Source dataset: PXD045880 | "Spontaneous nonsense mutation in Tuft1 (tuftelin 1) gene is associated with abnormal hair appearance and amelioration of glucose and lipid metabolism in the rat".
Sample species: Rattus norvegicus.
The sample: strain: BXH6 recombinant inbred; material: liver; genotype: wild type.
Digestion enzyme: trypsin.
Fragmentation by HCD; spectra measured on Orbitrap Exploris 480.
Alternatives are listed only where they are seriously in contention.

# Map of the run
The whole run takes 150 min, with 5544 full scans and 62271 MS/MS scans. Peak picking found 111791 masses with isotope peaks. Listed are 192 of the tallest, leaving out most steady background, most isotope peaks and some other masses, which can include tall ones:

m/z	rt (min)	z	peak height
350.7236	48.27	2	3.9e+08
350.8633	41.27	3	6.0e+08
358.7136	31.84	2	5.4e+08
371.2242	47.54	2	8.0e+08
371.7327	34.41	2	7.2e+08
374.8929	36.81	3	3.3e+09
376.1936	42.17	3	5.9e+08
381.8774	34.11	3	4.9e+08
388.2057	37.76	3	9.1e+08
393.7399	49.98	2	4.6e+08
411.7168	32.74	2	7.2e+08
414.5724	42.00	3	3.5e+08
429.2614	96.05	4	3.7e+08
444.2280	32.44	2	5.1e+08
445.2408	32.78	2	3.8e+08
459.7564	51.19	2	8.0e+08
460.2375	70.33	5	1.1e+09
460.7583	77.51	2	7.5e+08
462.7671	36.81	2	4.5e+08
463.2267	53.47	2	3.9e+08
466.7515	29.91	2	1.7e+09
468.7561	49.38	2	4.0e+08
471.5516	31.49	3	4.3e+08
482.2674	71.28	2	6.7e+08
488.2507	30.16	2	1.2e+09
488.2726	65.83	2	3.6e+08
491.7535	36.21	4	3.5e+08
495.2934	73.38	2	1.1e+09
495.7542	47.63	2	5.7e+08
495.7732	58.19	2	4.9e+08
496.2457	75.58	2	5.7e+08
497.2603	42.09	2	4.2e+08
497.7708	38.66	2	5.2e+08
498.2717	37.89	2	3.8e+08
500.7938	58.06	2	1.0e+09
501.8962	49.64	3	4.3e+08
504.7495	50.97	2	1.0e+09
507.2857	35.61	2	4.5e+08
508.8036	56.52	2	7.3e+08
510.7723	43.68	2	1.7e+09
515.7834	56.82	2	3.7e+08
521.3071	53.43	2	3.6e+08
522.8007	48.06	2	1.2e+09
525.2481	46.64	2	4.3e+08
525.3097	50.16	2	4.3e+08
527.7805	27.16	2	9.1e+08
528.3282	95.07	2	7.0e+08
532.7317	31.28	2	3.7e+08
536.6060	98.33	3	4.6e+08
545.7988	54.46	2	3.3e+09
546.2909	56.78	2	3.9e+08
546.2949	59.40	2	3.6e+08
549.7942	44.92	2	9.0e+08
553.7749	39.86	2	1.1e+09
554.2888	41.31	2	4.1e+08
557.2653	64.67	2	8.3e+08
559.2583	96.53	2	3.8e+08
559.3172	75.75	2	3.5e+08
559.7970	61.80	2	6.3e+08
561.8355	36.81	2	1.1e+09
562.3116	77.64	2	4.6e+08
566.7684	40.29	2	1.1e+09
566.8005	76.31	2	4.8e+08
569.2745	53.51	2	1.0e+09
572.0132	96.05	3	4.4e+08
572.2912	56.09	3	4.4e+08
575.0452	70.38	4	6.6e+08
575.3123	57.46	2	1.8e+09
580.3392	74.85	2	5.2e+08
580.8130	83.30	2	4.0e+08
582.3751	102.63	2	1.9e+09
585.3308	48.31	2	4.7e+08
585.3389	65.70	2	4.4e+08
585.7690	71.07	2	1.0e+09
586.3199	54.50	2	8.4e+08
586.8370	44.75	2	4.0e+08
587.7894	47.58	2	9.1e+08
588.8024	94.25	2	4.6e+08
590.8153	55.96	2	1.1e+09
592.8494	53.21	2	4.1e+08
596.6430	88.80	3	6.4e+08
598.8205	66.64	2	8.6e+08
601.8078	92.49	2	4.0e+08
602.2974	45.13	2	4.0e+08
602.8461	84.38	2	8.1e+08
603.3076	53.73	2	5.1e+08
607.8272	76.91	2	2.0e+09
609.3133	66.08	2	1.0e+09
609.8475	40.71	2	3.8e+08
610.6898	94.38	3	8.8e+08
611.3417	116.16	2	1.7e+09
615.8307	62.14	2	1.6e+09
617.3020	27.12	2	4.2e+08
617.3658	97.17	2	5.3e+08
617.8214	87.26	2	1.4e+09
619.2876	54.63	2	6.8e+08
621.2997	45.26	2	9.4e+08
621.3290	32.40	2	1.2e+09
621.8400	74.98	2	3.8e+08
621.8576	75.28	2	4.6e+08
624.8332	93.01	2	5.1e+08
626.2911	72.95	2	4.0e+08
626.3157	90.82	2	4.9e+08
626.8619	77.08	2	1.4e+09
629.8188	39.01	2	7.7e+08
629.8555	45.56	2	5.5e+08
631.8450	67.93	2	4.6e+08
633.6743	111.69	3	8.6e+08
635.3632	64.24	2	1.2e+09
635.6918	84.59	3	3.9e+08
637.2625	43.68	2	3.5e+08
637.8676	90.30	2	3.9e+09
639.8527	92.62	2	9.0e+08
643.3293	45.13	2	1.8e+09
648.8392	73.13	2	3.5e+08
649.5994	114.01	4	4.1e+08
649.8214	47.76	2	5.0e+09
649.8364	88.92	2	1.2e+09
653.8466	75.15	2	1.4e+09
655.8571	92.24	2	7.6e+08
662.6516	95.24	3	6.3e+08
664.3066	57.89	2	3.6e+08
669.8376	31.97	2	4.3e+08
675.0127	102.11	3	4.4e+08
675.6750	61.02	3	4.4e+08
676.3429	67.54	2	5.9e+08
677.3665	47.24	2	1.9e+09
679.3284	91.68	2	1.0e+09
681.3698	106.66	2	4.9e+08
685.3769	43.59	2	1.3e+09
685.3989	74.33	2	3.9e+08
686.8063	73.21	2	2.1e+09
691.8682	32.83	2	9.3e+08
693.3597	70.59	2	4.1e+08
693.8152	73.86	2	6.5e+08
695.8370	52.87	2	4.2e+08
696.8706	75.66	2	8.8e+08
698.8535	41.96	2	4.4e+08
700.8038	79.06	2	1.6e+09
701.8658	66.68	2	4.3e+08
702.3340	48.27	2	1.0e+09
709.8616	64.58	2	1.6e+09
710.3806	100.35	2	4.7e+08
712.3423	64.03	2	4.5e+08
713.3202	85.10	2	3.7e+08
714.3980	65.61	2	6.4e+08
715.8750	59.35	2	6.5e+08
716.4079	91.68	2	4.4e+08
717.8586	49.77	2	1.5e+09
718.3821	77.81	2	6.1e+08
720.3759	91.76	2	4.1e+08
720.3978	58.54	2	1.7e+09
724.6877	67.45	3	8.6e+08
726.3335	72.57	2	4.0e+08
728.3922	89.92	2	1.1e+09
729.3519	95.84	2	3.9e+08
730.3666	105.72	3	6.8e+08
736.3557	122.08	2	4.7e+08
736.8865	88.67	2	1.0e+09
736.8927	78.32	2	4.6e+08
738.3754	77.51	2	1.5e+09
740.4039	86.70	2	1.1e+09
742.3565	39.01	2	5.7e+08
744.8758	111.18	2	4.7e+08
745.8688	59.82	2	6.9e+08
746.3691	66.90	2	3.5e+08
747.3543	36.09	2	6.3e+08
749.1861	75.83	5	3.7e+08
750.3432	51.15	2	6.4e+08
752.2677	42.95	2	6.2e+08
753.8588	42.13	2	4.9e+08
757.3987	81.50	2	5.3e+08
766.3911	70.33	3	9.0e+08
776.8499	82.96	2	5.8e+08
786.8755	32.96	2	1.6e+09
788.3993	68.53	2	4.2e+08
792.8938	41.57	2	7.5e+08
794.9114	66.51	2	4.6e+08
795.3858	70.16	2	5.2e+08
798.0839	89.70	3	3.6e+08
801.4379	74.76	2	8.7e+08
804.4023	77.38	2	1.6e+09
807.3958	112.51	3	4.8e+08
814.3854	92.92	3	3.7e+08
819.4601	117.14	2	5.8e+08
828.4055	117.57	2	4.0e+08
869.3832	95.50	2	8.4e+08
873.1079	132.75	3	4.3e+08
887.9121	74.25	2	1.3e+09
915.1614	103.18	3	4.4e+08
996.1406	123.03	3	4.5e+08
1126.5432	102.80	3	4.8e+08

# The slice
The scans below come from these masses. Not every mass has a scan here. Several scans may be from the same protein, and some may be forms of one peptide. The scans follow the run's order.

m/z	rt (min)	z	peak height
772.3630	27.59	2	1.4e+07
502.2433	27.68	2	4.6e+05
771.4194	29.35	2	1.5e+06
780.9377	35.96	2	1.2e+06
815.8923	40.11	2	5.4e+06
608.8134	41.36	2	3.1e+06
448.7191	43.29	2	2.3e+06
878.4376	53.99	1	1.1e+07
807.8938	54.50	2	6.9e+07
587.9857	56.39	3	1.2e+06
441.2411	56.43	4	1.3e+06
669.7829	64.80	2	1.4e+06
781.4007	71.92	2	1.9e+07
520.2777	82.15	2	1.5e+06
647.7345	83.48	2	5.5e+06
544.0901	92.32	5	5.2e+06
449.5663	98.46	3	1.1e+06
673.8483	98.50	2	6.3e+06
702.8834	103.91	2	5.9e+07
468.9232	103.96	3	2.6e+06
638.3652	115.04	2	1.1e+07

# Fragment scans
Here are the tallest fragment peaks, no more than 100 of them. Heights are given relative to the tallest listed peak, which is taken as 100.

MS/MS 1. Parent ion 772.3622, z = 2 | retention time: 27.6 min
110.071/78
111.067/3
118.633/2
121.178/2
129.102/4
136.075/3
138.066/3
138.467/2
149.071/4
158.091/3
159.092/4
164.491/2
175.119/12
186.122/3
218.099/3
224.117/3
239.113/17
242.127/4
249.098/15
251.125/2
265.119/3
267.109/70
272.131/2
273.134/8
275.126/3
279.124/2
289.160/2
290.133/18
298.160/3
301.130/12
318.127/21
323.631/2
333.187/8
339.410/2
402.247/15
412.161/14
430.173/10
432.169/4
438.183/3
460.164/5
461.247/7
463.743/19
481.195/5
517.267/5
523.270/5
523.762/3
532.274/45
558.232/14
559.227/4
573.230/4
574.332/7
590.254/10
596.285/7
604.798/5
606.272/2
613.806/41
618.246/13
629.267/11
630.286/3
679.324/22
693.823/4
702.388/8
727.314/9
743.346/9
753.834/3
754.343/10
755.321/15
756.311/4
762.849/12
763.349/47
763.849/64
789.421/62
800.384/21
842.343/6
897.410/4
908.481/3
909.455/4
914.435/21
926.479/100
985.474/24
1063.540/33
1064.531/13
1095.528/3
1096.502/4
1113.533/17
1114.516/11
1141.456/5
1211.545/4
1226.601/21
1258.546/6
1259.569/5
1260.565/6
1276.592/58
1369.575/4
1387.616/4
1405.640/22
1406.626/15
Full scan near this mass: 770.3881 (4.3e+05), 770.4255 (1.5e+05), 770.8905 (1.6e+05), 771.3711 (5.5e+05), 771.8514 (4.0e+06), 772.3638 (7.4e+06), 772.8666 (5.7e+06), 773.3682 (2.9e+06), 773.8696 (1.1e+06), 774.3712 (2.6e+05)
Annotation:
175.119	y1 +R
333.187	y3 +GT
461.247	y4 +Q
574.332	y5 +L
702.388	y6 +Q
789.421	y7 +S
926.479	y8 +H
463.743	y8^2+
1063.540	y9 +H
532.274	y9^2+
1226.601	y10 +Y
613.806	y10^2+
679.324	y11^2+ +M
318.127	b2 +WM
481.195	b3 +Y
618.246	b4 +H
842.343	b6 +HS
1211.545	b9 +QLQ
606.272	b9^2+
158.091	y1-NH3
909.455	y8-NH3
523.270	y9-H2O^2+
523.762	y9-NH3^2+
604.798	y10-H2O^2+
290.133	a2
590.254	a4
763.849	parent-NH3^2+
273.134	int. YH-CO
275.126	int. HH
301.130	int. YH
432.169	int. MYH
110.071	imm. H
136.075	imm. Y
159.092	imm. W
First choice: WMYHHSQLQGTR (prob. 99%)
Protein: Aflatoxin B1 aldehyde reductase member 2 (Akr7a2, Q8CG45)
Probably co-isolated: HEYQANGPEDLNR/2 at m/z 771.85, with b2 267.109, y2 289.160, y3 402.247, b3 430.173, b4 558.232, b5 629.267, y7 800.384, y8 914.435, y9 985.474, y10 1113.533, b10 1141.456, y11 1276.592, y12 1405.640

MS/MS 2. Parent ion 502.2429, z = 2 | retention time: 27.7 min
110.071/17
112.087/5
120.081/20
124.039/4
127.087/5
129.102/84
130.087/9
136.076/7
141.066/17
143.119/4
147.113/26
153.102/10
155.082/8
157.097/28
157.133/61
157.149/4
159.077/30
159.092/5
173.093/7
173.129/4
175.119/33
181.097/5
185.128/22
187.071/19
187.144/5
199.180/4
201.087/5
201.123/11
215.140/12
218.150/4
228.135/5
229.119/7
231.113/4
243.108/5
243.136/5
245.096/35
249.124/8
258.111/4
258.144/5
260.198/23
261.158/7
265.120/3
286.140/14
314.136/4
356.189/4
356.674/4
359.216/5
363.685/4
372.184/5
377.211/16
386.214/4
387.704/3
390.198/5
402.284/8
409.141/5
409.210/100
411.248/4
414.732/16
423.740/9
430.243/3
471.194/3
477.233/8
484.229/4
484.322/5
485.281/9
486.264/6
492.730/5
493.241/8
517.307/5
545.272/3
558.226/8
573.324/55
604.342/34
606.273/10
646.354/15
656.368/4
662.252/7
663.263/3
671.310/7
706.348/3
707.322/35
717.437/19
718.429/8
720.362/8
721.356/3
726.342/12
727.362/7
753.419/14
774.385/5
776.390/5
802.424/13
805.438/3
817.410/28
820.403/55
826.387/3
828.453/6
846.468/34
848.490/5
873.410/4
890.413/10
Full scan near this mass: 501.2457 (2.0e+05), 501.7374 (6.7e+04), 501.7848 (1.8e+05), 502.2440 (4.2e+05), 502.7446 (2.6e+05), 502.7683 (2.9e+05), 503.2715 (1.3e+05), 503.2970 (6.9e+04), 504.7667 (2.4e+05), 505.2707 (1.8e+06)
Annotation:
147.113	y1 +K
260.198	y2 +L
573.324	y5 +PSE
720.362	y6 +M[+15.9949]
817.410	y7 +P
409.210	y7^2+
187.071	b2 +GE
129.102	y1-H2O
130.087	y1-NH3
377.211	y7-CH4SO^2+
159.077	a2
493.241	parent-H2O^2+
314.136	int. PSE
471.194	int. EPM[+15.9949]P
558.226	int. PM[+15.9949]PSE
671.310	int. PM[+15.9949]PSEL
First choice: GEPM[+15.9949]PSELK (prob. 98%)
Protein: Glyoxylate reductase/hydroxypyruvate reductase (Grhpr, A0A8J8XIM5)
Probably co-isolated: AILTESENK/2 at m/z 502.77, with b2 185.128, y2 261.158, y3 390.198, y4 477.233, y5 606.273, y6 707.322, y7 820.403

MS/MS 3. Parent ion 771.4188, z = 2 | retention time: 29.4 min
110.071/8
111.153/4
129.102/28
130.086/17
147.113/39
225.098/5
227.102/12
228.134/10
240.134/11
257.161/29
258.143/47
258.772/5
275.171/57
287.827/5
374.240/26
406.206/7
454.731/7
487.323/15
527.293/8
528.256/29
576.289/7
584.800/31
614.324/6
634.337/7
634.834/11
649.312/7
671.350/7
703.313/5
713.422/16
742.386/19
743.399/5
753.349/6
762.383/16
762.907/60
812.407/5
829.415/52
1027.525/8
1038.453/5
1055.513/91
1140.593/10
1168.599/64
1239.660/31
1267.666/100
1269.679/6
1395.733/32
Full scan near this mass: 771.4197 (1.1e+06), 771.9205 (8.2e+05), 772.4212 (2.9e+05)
Annotation:
147.113	y1 +K
275.171	y2 +Q
374.240	y3 +V
487.323	y4 +L
713.422	y6 +PE
527.293	b4
614.324	b5 +S
742.386	b6 +Q
829.415	b7 +S
1055.513	b9 +PE
528.256	b9^2+
1168.599	b10 +L
584.800	b10^2+
1267.666	b11 +V
634.337	b11^2+
1395.733	b12 +Q
129.102	y1-H2O
130.086	y1-NH3
257.161	y2-H2O
258.143	y2-NH3
406.206	b7-H2O^2+
454.731	b8-H2O^2+
576.289	b10-NH3^2+
762.907	parent-NH3^2+
227.102	int. PE
228.134	int. VQ
First choice: RLQESQSPELVQK (prob. 99%)
Protein: Protein OS-9 (Os9, Q5RKH6)

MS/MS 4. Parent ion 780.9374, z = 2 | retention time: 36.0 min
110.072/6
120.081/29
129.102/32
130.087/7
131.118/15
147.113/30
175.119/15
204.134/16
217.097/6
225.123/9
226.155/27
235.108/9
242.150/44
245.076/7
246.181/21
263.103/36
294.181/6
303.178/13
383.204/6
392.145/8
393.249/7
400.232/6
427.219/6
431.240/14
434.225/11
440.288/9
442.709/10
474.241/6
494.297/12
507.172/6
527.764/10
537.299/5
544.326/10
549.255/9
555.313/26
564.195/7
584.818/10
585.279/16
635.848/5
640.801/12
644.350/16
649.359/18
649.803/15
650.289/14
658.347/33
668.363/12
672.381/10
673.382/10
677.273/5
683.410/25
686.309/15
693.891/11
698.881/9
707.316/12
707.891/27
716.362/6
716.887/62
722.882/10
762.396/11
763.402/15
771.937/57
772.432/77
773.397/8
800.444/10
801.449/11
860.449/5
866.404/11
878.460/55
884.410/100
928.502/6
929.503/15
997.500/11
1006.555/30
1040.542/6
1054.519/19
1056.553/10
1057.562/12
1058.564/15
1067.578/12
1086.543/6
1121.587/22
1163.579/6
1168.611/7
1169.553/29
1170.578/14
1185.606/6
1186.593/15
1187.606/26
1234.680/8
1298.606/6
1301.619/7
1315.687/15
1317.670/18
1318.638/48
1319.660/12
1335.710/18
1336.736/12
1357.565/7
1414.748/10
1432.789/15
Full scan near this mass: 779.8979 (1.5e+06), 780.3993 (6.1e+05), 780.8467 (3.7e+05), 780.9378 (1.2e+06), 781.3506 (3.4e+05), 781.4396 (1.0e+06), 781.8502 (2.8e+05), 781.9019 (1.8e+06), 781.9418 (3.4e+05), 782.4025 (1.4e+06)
Annotation:
147.113	y1 +K
246.181	y2 +V
393.249	y3 +F
494.297	y4 +T
878.460	y8
1006.555	y9 +K
1121.587	y10 +D
1234.680	y11 +L
1335.710	y12 +T
668.363	y12^2+
716.887	y13^2+ +P
226.155	b2 +KP
440.288	b4 +TL
555.313	b5 +D
683.410	b6 +K
1067.578	b10
1168.611	b11 +T
584.818	b11^2+
1315.687	b12 +F
658.347	b12^2+
1414.748	b13 +V
707.891	b13^2+
129.102	y1-H2O
130.087	y1-NH3
763.402	y7-H2O
860.449	y8-H2O
537.299	b5-H2O
698.881	b13-H2O^2+
771.937	parent-H2O^2+
427.219	int. PTLD
120.081	imm. F
772.432	parent-H2O^2+ M+1
First choice: KPTLDKPSAETFVK (prob. 99%)
Protein: Very-long-chain 3-oxoacyl-CoA reductase (Hsd17b12, Q6P7R8)

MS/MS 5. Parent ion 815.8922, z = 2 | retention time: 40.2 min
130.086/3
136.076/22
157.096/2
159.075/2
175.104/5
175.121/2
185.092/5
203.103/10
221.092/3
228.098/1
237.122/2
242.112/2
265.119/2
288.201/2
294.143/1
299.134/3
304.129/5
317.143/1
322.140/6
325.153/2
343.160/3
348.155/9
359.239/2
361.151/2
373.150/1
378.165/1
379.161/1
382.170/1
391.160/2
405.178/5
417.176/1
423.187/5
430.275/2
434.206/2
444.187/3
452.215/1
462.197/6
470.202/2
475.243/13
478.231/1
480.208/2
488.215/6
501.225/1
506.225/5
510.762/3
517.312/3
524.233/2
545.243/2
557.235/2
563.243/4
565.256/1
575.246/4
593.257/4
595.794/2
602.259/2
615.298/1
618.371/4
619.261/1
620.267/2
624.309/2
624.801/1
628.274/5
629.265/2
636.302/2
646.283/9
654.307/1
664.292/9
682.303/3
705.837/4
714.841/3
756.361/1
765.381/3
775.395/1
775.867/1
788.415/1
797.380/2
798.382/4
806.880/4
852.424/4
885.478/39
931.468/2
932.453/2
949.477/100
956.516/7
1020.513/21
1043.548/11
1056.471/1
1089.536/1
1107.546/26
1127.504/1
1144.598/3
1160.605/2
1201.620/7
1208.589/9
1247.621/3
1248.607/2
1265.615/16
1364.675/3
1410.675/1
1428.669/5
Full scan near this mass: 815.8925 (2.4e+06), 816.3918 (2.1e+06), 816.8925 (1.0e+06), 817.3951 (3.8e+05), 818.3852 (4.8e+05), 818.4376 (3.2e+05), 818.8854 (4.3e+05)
Annotation:
175.121	y1 +R
288.201	y2 +L
359.239	y3 +A
430.275	y4 +A
517.312	y5 +S
765.381	y7 +M[+15.9949]T
852.424	y8 +S
949.477	y9 +P
475.243	y9^2+
1020.513	y10 +A
510.762	y10^2+
1107.546	y11 +S
1208.589	y12 +T
1265.615	y13 +G
1428.669	y14 +Y
714.841	y14^2+
203.103	b2 +TT
423.187	b4 +YG
524.233	b5 +T
682.303	b7 +SA
885.478	y9-CH4SO
931.468	y9-H2O
932.453	y9-NH3
956.516	y10-CH4SO
1043.548	y11-CH4SO
1089.536	y11-H2O
1144.598	y12-CH4SO
595.794	y12-H2O^2+
1201.620	y13-CH4SO
1247.621	y13-H2O
1248.607	y13-NH3
624.309	y13-H2O^2+
624.801	y13-NH3^2+
1364.675	y14-CH4SO
1410.675	y14-H2O
705.837	y14-H2O^2+
756.361	y15-H2O^2+
185.092	b2-H2O
348.155	b3-H2O
405.178	b4-H2O
506.225	b5-H2O
593.257	b6-H2O
664.292	b7-H2O
654.307	a7
806.880	parent-H2O^2+
159.075	int. GT
221.092	int. YG
237.122	int. TY-CO
265.119	int. TY
304.129	int. TYG-H2O
317.143	int. GTSA
322.140	int. TYG
343.160	int. SAPS
136.076	imm. Y
First choice: TTYGTSAPSM[+15.9949]TSAALR (prob. 99%)
Protein: Aflatoxin B1 aldehyde reductase member 2 (Akr7a2, Q8CG45)

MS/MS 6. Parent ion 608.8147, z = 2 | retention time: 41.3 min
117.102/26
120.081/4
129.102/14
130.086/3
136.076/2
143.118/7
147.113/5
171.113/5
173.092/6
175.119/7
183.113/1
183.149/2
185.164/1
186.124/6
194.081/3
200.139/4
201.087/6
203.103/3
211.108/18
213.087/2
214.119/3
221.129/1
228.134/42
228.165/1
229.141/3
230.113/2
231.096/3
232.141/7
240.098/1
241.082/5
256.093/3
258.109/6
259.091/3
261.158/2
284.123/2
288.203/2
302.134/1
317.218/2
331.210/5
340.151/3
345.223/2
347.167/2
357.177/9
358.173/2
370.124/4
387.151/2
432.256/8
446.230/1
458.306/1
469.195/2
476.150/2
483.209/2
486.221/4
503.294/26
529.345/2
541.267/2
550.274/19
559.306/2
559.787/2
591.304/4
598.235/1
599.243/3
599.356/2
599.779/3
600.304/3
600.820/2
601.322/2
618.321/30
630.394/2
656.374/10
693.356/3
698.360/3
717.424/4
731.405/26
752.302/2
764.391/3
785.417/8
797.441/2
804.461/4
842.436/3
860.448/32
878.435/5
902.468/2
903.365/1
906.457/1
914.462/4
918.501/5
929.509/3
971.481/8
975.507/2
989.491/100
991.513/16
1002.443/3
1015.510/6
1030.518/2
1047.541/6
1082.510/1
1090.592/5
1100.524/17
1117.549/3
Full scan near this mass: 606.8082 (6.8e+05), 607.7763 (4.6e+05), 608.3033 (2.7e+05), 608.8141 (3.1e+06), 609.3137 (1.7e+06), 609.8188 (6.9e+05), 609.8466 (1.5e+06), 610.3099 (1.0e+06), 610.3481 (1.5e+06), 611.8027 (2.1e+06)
Annotation:
175.119	y1 +R
232.141	y2 +G
331.210	y3 +V
432.256	y4 +T
503.294	y5 +A
618.321	y6 +D
731.405	y7 +L
860.448	y8 +E
989.491	y9 +E
1117.549	y10 +Q
228.134	b2 +VQ
357.177	b3 +E
486.221	b4 +E
842.436	y8-H2O
971.481	y9-H2O
1100.524	y10-NH3
550.274	y10-H2O^2+
211.108	b2-NH3
340.151	b3-NH3
469.195	b4-NH3
200.139	a2
600.304	parent-NH3^2+
173.092	int. AT
230.113	int. QE-CO
231.096	int. EE-CO
240.098	int. QE-H2O
241.082	int. EE-H2O
258.109	int. QE
259.091	int. EE
387.151	int. QEE
229.141	b2 M+1
First choice: VQEELDATVGR (prob. 99%)
Protein: unspecific monooxygenase (Cyp2t1, E9PSZ7)
Probably co-isolated: AETEEGPDVLR/2 at m/z 608.30, with b2 201.087, y2 288.203, b3 302.134, y5 599.356, y6 656.374, y7 785.417, y8 914.462, y9 1015.510

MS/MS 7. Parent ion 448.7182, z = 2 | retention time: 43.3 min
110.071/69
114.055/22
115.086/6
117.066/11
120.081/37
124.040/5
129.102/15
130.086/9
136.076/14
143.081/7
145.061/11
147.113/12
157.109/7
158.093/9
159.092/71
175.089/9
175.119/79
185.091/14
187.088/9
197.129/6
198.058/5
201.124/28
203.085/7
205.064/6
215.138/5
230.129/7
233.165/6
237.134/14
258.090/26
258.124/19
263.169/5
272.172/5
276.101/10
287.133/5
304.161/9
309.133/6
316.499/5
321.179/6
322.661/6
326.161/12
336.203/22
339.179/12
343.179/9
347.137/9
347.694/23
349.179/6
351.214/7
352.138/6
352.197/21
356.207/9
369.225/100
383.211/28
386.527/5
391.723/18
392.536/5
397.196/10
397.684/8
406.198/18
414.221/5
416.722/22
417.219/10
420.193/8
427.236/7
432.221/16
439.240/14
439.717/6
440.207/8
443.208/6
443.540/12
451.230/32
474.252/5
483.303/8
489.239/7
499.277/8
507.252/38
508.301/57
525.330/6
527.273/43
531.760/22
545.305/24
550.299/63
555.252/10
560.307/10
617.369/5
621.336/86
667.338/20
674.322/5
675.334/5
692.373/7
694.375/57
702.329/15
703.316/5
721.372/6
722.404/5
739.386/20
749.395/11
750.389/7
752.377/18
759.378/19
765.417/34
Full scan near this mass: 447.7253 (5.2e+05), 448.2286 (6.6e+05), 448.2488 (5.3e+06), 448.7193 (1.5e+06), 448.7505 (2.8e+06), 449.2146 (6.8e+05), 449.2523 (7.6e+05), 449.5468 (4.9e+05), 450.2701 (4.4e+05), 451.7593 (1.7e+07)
Annotation:
175.119	y1 +R
304.161	y2 +E
451.230	y3 +F
550.299	y4 +V
621.336	y5 +A
752.377	y6 +M
145.061	b2 +GS
276.101	b3 +M
347.137	b4 +A
157.109	y1-H2O
158.093	y1-NH3
287.133	y2-NH3
258.090	b3-H2O
117.066	a2
439.717	parent-H2O^2+
440.207	parent-NH3^2+
120.081	imm. F
First choice: GSMAVFER (prob. 99%)
Protein: unspecific monooxygenase (Cyp2t1, E9PSZ7)

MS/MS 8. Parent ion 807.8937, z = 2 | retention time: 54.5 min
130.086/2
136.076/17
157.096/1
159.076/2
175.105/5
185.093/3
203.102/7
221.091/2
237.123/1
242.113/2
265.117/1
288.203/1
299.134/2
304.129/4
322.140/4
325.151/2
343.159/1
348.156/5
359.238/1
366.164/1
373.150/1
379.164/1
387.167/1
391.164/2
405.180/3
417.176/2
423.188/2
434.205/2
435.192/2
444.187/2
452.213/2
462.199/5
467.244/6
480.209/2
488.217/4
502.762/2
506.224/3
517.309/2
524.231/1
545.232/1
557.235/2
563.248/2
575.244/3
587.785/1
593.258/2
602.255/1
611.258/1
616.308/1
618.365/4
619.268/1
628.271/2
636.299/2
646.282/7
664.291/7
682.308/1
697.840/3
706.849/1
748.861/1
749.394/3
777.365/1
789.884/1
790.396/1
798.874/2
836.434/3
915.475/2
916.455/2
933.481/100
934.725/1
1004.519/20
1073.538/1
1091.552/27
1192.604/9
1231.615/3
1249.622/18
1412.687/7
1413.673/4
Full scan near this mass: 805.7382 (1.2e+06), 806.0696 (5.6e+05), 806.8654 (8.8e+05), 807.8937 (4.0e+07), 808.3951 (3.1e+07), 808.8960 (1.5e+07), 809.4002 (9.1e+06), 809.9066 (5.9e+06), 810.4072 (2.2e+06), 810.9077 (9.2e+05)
Compared with scan 5, this peptide measures about 16.00 Da lighter. The peaks in common include that scan's b2, b4, b5, b7, y2, y3 and y5. Moved by the same mass, divided by the ion's charge: scan 5's y7 to 749.394, y8 to 836.434, y9 to 933.481, y9^2+ to 467.244, y10 to 1004.519.
Annotation:
288.203	y2 +LR
359.238	y3 +A
517.309	y5 +SA
618.365	y6 +T
749.394	y7 +M
836.434	y8 +S
933.481	y9 +P
467.244	y9^2+
1004.519	y10 +A
502.762	y10^2+
1091.552	y11 +S
1192.604	y12 +T
1249.622	y13 +G
1412.687	y14 +Y
706.849	y14^2+
203.102	b2 +TT
366.164	b3 +Y
423.188	b4 +G
524.231	b5 +T
611.258	b6 +S
682.308	b7 +A
915.475	y9-H2O
916.455	y9-NH3
1073.538	y11-H2O
1231.615	y13-H2O
616.308	y13-H2O^2+
697.840	y14-H2O^2+
748.861	y15-NH3^2+
185.093	b2-H2O
348.156	b3-H2O
405.180	b4-H2O
506.224	b5-H2O
593.258	b6-H2O
664.291	b7-H2O
175.105	a2
798.874	parent-H2O^2+
159.076	int. GT
221.091	int. YG
237.123	int. TY-CO
265.117	int. TY
304.129	int. TYG-H2O
322.140	int. TYG
343.159	int. SAPS
387.167	int. APSM
391.164	int. MTSA
136.076	imm. Y
First choice: TTYGTSAPSMTSAALR (prob. 99%)
Protein: Aflatoxin B1 aldehyde reductase member 2 (Akr7a2, Q8CG45)

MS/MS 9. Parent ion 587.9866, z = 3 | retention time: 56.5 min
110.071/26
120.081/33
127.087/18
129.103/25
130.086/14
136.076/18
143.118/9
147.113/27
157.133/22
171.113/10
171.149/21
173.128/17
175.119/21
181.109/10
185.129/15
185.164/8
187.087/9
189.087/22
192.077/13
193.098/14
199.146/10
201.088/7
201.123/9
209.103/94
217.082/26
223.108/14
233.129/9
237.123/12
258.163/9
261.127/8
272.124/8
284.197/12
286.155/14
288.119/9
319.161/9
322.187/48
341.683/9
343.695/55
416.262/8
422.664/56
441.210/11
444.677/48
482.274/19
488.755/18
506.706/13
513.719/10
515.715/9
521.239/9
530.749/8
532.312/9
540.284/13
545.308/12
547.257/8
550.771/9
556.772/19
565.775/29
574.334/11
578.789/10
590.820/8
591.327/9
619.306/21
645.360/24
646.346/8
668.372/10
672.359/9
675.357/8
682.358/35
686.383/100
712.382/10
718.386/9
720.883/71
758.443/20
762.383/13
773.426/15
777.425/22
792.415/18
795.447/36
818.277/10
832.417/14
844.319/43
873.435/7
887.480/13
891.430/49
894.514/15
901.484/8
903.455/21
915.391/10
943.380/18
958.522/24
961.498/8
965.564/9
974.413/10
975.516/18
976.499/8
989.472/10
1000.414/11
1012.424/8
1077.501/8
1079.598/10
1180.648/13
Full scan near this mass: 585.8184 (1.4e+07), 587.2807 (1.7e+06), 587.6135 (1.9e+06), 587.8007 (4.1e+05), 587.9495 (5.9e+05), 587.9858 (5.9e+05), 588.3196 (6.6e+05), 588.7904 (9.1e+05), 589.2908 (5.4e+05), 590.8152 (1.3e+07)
Annotation:
175.119	y1 +R
416.262	y3 +IQ
545.308	y4 +E
682.358	y5 +H
341.683	y5^2+
795.447	y6 +L
894.514	y7 +V
965.564	y8 +A
1079.598	y9 +N
1180.648	y10 +T
590.820	y10^2+
672.359	y11^2+ +Y
720.883	y12^2+ +P
777.425	y13^2+ +L
209.103	b2 +AH
322.187	b3 +L
286.155	y2-NH3
181.109	a2
284.197	int. AVL
110.071	imm. H
136.076	imm. Y
591.327	y10^2+ M+1
First choice: AHLPYTNAVLHEIQR (prob. 99%)
Protein: unspecific monooxygenase (Cyp2t1, E9PSZ7)
Probably co-isolated: SEAELAAALGDK/2 at m/z 587.80, with y1 147.113, b2 217.082, b3 288.119, y3 319.161, y7 645.360, y8 758.443, y9 887.480, y10 958.522

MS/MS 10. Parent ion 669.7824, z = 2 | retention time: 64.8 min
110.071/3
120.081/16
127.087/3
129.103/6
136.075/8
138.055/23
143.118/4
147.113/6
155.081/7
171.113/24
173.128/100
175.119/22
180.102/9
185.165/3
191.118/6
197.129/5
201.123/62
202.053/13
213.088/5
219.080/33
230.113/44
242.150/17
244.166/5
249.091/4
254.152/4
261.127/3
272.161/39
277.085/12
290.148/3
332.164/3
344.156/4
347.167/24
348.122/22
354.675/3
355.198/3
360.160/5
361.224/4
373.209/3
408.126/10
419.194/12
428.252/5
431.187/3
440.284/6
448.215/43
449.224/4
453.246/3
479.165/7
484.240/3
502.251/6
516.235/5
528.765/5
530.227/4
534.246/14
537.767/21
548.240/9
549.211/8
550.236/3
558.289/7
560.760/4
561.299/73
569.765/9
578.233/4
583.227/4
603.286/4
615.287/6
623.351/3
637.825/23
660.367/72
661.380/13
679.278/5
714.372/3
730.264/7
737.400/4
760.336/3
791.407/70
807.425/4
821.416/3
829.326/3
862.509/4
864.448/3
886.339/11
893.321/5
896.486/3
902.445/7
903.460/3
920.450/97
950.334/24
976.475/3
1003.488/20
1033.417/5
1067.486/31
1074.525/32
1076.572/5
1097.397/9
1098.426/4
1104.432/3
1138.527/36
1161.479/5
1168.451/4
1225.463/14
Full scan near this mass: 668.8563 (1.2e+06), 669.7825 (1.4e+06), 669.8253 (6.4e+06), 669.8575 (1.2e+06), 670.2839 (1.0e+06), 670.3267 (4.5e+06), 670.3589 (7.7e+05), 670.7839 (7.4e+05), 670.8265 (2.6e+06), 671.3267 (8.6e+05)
Annotation:
147.113	y1 +K
583.227	y5
730.264	y6 +M[+15.9949]
893.321	y7 +Y
950.334	y8 +G
1097.397	y9 +F
549.211	y9^2+
1168.451	y10 +A
1225.463	y11 +G
171.113	b2 +IG
242.150	b3 +A
129.103	y1-H2O
201.123	y2-NH3
829.326	y7-CH4SO
886.339	y8-CH4SO
1033.417	y9-CH4SO
1161.479	y11-CH4SO
143.118	a2
120.081	imm. F
136.075	imm. Y
First choice: IGAFGYM[+15.9949]EC[+45.9877]SAK (prob. 99%)
Protein: Transforming protein RhoA (Rhoa, P61589)

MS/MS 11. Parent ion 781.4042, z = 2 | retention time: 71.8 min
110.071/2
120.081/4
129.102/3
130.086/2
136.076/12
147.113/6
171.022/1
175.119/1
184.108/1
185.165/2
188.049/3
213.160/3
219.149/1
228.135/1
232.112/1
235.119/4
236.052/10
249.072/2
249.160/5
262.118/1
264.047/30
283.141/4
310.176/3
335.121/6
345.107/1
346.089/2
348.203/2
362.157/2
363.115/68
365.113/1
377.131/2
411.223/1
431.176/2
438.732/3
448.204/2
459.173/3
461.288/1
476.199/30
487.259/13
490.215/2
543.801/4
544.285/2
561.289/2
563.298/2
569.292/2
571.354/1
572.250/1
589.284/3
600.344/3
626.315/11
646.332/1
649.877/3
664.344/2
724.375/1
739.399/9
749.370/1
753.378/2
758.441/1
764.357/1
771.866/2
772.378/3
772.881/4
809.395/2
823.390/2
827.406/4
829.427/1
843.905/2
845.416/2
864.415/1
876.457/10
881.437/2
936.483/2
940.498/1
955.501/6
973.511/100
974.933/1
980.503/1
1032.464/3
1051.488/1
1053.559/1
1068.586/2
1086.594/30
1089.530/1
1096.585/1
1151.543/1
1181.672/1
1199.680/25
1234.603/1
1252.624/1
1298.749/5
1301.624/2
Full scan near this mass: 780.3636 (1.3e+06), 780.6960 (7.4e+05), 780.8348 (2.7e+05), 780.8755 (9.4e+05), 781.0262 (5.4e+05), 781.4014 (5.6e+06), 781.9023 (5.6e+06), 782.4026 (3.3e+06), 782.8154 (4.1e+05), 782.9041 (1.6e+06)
Annotation:
147.113	y1 +K
310.176	y2 +Y
411.223	y3 +T
569.292	y5 +SA
626.315	y6 +G
739.399	y7 +I
876.457	y8 +H
438.732	y8^2+
973.511	y9 +P
487.259	y9^2+
1086.594	y10 +L
543.801	y10^2+
1199.680	y11 +I
600.344	y11^2+
1298.749	y12 +V
649.877	y12^2+
724.375	y13^2+ +C[+45.9877]
264.047	b2 +NC[+45.9877]
363.115	b3 +V
476.199	b4 +I
589.284	b5 +L
823.390	b7 +PH
936.483	b8 +I
1252.624	b12
129.102	y1-H2O
130.086	y1-NH3
955.501	y9-H2O
1068.586	y10-H2O
1181.672	y11-H2O
345.107	b3-H2O
346.089	b3-NH3
459.173	b4-NH3
1234.603	b12-H2O
236.052	a2
335.121	a3
448.204	a4
561.289	a5
772.881	parent-NH3^2+
185.165	int. VI-CO
213.160	int. VI
235.119	int. PH
249.072	int. C[+45.9877]V
348.203	int. LPH
362.157	int. C[+45.9877]VI
461.288	int. ILPH
563.298	int. PHIGSA
110.071	imm. H
136.076	imm. Y
First choice: NC[+45.9877]VILPHIGSATYK (prob. 99%)
Protein: Glyoxylate reductase/hydroxypyruvate reductase (Grhpr, A0A8J8XIM5)

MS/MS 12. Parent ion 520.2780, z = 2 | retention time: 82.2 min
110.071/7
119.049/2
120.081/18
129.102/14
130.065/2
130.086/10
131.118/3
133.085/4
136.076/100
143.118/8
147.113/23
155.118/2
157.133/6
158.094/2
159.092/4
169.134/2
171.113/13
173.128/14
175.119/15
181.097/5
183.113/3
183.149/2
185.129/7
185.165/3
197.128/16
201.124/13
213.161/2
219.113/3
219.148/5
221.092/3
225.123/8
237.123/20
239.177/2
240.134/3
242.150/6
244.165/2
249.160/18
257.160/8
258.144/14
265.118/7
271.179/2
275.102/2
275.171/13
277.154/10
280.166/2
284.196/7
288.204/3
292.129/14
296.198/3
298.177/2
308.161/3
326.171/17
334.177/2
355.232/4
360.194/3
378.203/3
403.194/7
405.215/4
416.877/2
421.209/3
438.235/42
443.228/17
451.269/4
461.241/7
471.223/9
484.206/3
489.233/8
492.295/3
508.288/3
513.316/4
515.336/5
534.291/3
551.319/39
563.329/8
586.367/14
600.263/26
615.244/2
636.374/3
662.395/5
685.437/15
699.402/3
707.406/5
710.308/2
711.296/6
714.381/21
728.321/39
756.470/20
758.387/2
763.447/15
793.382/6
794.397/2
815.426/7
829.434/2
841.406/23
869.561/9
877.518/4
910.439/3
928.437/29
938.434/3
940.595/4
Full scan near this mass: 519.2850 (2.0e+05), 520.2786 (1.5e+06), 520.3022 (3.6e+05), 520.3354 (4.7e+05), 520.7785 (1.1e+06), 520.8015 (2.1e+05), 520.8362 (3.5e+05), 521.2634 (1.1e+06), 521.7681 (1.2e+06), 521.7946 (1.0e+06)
Annotation:
147.113	y1 +K
275.171	y2 +Q
438.235	y3 +Y
551.319	y4 +I
714.381	y5 +Y
815.426	y6 +T
225.123	b2 +[-17.0265]-QL
326.171	b3 +T
489.233	b4 +Y
129.102	y1-H2O
130.086	y1-NH3
257.160	y2-H2O
258.144	y2-NH3
421.209	y3-NH3
534.291	y4-NH3
308.161	b3-H2O
471.223	b4-H2O
197.128	a2
298.177	a3
461.241	a4
360.194	int. LTY-H2O
378.203	int. LTY
405.215	int. IYQ
136.076	imm. Y
First choice: [-17.0265]-QLTYIYQK (prob. 99%)
Protein: Peroxisomal carnitine O-octanoyltransferase (Crot, P11466)

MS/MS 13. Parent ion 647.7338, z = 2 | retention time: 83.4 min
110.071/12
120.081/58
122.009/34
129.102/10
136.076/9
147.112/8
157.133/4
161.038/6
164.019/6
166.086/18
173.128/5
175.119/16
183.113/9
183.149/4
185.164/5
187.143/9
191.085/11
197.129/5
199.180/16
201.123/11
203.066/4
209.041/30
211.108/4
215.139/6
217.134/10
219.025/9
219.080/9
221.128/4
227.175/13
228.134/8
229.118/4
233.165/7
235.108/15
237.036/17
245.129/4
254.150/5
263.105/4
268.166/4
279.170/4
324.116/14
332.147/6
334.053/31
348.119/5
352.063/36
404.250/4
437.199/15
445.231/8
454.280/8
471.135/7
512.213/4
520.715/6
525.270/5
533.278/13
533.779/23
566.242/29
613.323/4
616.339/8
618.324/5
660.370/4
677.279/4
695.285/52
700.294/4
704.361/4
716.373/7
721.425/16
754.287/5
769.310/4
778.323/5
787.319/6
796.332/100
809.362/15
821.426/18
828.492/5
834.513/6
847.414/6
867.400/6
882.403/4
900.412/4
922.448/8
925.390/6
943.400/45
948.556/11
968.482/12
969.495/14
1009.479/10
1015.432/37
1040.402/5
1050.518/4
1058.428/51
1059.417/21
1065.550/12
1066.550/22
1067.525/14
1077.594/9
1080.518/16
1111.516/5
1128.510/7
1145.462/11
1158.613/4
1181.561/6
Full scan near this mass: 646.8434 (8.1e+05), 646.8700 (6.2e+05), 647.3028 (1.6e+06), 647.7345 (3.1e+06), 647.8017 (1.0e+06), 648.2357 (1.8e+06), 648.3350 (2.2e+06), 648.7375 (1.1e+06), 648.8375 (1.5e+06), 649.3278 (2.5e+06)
Annotation:
175.119	y1 +R
324.116	y2 +C[+45.9877]
437.199	y3 +I
566.242	y4 +E
695.285	y5 +E
796.332	y6 +T
943.400	y7 +F
1058.428	y8 +D
1145.462	y9 +S
237.036	b2 +C[+45.9877]S
352.063	b3 +D
677.279	y5-H2O
778.323	y6-H2O
925.390	y7-H2O
520.715	y8-H2O^2+
219.025	b2-H2O
334.053	b3-H2O
122.009	a1
209.041	a2
203.066	int. SD
235.108	int. DF-CO
263.105	int. DF
120.081	imm. F
First choice: C[+45.9877]SDFTEEIC[+45.9877]R (prob. 99%)
Protein: Isocitrate dehydrogenase [NAD] subunit alpha, mitochondrial (Idh3a, Q99NA5)
Probably co-isolated: M[+15.9949]AENLGFLGSLK/2 at m/z 648.34, with y1 147.112, b2 219.080, b3 348.119, y4 404.250, y7 721.425, y8 834.513, y9 948.556, y10 1077.594

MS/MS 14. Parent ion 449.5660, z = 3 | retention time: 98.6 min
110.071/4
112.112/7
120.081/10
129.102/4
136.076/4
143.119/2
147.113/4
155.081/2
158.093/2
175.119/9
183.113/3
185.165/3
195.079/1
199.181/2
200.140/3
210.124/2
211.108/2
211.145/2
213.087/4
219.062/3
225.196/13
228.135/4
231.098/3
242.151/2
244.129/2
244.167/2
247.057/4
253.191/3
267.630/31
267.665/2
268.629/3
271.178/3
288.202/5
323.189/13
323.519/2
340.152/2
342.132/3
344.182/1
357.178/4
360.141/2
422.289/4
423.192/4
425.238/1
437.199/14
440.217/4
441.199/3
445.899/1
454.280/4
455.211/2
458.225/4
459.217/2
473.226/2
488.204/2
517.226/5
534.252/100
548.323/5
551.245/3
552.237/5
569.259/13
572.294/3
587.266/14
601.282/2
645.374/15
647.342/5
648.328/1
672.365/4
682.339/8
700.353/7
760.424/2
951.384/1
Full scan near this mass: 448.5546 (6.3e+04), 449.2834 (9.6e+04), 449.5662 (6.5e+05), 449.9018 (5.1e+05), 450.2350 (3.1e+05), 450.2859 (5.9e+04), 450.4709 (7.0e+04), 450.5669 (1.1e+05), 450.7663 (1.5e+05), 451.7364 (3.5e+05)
Annotation:
175.119	y1 +R
288.202	y2 +L
437.199	y3 +C[+45.9877]
534.252	y4 +P
267.630	y4^2+
647.342	y5 +L
760.424	y6 +L
228.135	b2 +QV
357.178	b3 +E
458.225	b4 +T
587.266	b5 +E
700.353	b6 +L
158.093	y1-NH3
271.178	y2-NH3
517.226	y4-NH3
210.124	b2-H2O
211.108	b2-NH3
340.152	b3-NH3
440.217	b4-H2O
441.199	b4-NH3
569.259	b5-H2O
682.339	b6-H2O
200.140	a2
211.145	int. LP
213.087	int. ET-H2O
219.062	int. PC[+45.9877]-CO
231.098	int. ET
247.057	int. PC[+45.9877]
342.132	int. ETE-H2O
344.182	int. TEL
360.141	int. ETE
473.226	int. ETEL
First choice: QVETELLPC[+45.9877]LR (prob. 99%)
Protein: Aflatoxin B1 aldehyde reductase member 2 (Akr7a2, Q8CG45)

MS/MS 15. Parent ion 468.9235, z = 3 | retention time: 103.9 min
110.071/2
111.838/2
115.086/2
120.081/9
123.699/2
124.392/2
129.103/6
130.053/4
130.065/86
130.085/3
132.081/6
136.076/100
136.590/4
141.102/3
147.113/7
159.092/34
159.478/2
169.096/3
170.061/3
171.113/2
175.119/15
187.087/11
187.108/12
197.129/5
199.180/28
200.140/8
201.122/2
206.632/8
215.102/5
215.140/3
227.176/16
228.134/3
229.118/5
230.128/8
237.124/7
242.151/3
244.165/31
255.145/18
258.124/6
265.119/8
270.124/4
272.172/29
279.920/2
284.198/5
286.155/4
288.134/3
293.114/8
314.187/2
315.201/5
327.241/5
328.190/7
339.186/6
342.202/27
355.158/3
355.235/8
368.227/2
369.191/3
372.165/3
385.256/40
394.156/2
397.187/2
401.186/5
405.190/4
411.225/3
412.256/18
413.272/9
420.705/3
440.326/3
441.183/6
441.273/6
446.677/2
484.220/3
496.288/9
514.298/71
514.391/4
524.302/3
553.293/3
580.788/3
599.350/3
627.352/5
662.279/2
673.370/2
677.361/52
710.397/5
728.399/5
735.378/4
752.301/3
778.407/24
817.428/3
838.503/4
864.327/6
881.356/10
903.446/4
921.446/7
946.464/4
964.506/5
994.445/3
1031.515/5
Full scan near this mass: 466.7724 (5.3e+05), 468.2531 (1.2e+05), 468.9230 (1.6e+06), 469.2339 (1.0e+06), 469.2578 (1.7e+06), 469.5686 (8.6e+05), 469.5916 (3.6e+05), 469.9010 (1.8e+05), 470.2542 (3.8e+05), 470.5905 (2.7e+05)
Annotation:
175.119	y1 +R
272.172	y2 +P
136.590	y2^2+
385.256	y3 +L
514.298	y4 +E
677.361	y5 +Y
339.186	y5^2+
778.407	y6 +T
227.176	b2 +LL
342.202	b3 +D
441.273	b4 +V
627.352	b5 +W
728.399	b6 +T
255.145	y2-NH3
368.227	y3-NH3
496.288	y4-H2O
580.788	y9-H2O^2+
710.397	b6-H2O
199.180	a2
187.108	int. DV-CO
201.122	int. LD-CO
215.102	int. DV
229.118	int. LD
237.124	int. TY-CO
265.119	int. TY
270.124	int. WT-H2O
286.155	int. VW
288.134	int. WT
293.114	int. YE
328.190	int. LDV
401.186	int. DVW
136.076	imm. Y
159.092	imm. W
First choice: LLDVWTYELPR (prob. 99%)
Protein: UDP-glucuronosyltransferase 2B2 (Ugt2b, P08541)

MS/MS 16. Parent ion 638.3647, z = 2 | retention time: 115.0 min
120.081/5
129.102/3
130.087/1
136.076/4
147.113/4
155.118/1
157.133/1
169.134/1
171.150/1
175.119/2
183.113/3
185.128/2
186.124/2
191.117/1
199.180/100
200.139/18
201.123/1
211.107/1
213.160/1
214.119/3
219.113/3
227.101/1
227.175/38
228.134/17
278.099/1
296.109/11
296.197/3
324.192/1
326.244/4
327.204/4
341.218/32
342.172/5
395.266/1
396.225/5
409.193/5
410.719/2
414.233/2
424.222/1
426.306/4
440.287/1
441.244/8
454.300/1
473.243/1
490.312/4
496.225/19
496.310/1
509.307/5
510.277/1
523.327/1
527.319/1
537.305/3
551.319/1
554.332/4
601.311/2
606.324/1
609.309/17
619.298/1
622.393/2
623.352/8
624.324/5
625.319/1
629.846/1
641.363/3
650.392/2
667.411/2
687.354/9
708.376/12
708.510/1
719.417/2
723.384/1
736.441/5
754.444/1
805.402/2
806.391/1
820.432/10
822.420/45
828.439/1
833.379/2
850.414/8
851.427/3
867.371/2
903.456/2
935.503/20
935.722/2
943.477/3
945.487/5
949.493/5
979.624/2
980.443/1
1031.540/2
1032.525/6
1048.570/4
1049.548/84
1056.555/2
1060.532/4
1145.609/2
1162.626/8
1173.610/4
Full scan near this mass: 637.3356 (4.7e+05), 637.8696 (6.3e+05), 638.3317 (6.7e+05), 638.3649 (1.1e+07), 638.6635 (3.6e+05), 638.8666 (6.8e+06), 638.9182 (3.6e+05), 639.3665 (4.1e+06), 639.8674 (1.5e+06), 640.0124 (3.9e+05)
Annotation:
147.113	y1 +K
296.109	y2 +C[+45.9877]
409.193	y3 +I
496.225	y4 +S
609.309	y5 +L
708.376	y6 +V
822.420	y7 +N
935.503	y8 +I
1049.548	y9 +N
1162.626	y10 +I
227.175	b2 +LI
341.218	b3 +N
454.300	b4 +I
667.411	b6 +NV
129.102	y1-H2O
130.087	y1-NH3
278.099	y2-H2O
1031.540	y9-H2O
1032.525	y9-NH3
1145.609	y10-NH3
324.192	b3-NH3
551.319	b5-NH3
650.392	b6-NH3
199.180	a2
426.306	a4
629.846	parent-NH3^2+
183.113	int. LS-H2O
186.124	int. NV-CO
200.139	int. IN-CO
201.123	int. LS
213.160	int. VL
214.119	int. NV
228.134	int. IN
327.204	int. INV
414.233	int. NVLS
440.287	int. INVL
441.244	int. NINV
First choice: LININVLSIC[+45.9877]K (prob. 99%)
Protein: Very-long-chain 3-oxoacyl-CoA reductase (Hsd17b12, Q6P7R8)

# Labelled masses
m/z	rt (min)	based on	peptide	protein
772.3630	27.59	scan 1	WMYHHSQLQGTR	Akr7a2
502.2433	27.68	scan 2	GEPM[+15.9949]PSELK	Grhpr
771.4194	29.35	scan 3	RLQESQSPELVQK	Os9
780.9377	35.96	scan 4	KPTLDKPSAETFVK	Hsd17b12
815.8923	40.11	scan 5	TTYGTSAPSM[+15.9949]TSAALR	Akr7a2
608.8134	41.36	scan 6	VQEELDATVGR	Cyp2t1
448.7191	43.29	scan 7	GSMAVFER	Cyp2t1
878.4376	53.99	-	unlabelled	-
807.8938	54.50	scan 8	TTYGTSAPSMTSAALR	Akr7a2
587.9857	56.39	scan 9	AHLPYTNAVLHEIQR	Cyp2t1
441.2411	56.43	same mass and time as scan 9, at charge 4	AHLPYTNAVLHEIQR	Cyp2t1
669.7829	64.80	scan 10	IGAFGYM[+15.9949]EC[+45.9877]SAK	Rhoa
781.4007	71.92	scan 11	NC[+45.9877]VILPHIGSATYK	Grhpr
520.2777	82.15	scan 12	[-17.0265]-QLTYIYQK	Crot
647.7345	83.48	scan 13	C[+45.9877]SDFTEEIC[+45.9877]R	Idh3a
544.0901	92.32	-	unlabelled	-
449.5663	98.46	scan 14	QVETELLPC[+45.9877]LR	Akr7a2
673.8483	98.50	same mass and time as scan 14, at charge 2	QVETELLPC[+45.9877]LR	Akr7a2
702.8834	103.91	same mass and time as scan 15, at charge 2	LLDVWTYELPR	Ugt2b
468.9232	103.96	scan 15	LLDVWTYELPR	Ugt2b
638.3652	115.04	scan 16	LININVLSIC[+45.9877]K	Hsd17b12

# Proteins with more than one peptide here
- Scans 1, 5, 8 and 14: 3 peptides of Aflatoxin B1 aldehyde reductase member 2 (Akr7a2, Q8CG45). These scans cover residues 214-224 and 290-317 of its 367 residues.
- Scans 2 and 11: 2 peptides of Glyoxylate reductase/hydroxypyruvate reductase (Grhpr, A0A8J8XIM5). These scans cover residues 331-344 and 363-371 of its 372 residues.
- Scans 4 and 16: 2 peptides of Very-long-chain 3-oxoacyl-CoA reductase (Hsd17b12, Q6P7R8). These scans cover residues 157-167 and 244-257 of its 312 residues.
- Scans 6, 7 and 9: 3 peptides of unspecific monooxygenase (Cyp2t1, E9PSZ7). These scans cover residues 113-120, 338-348 and 358-372 of its 505 residues.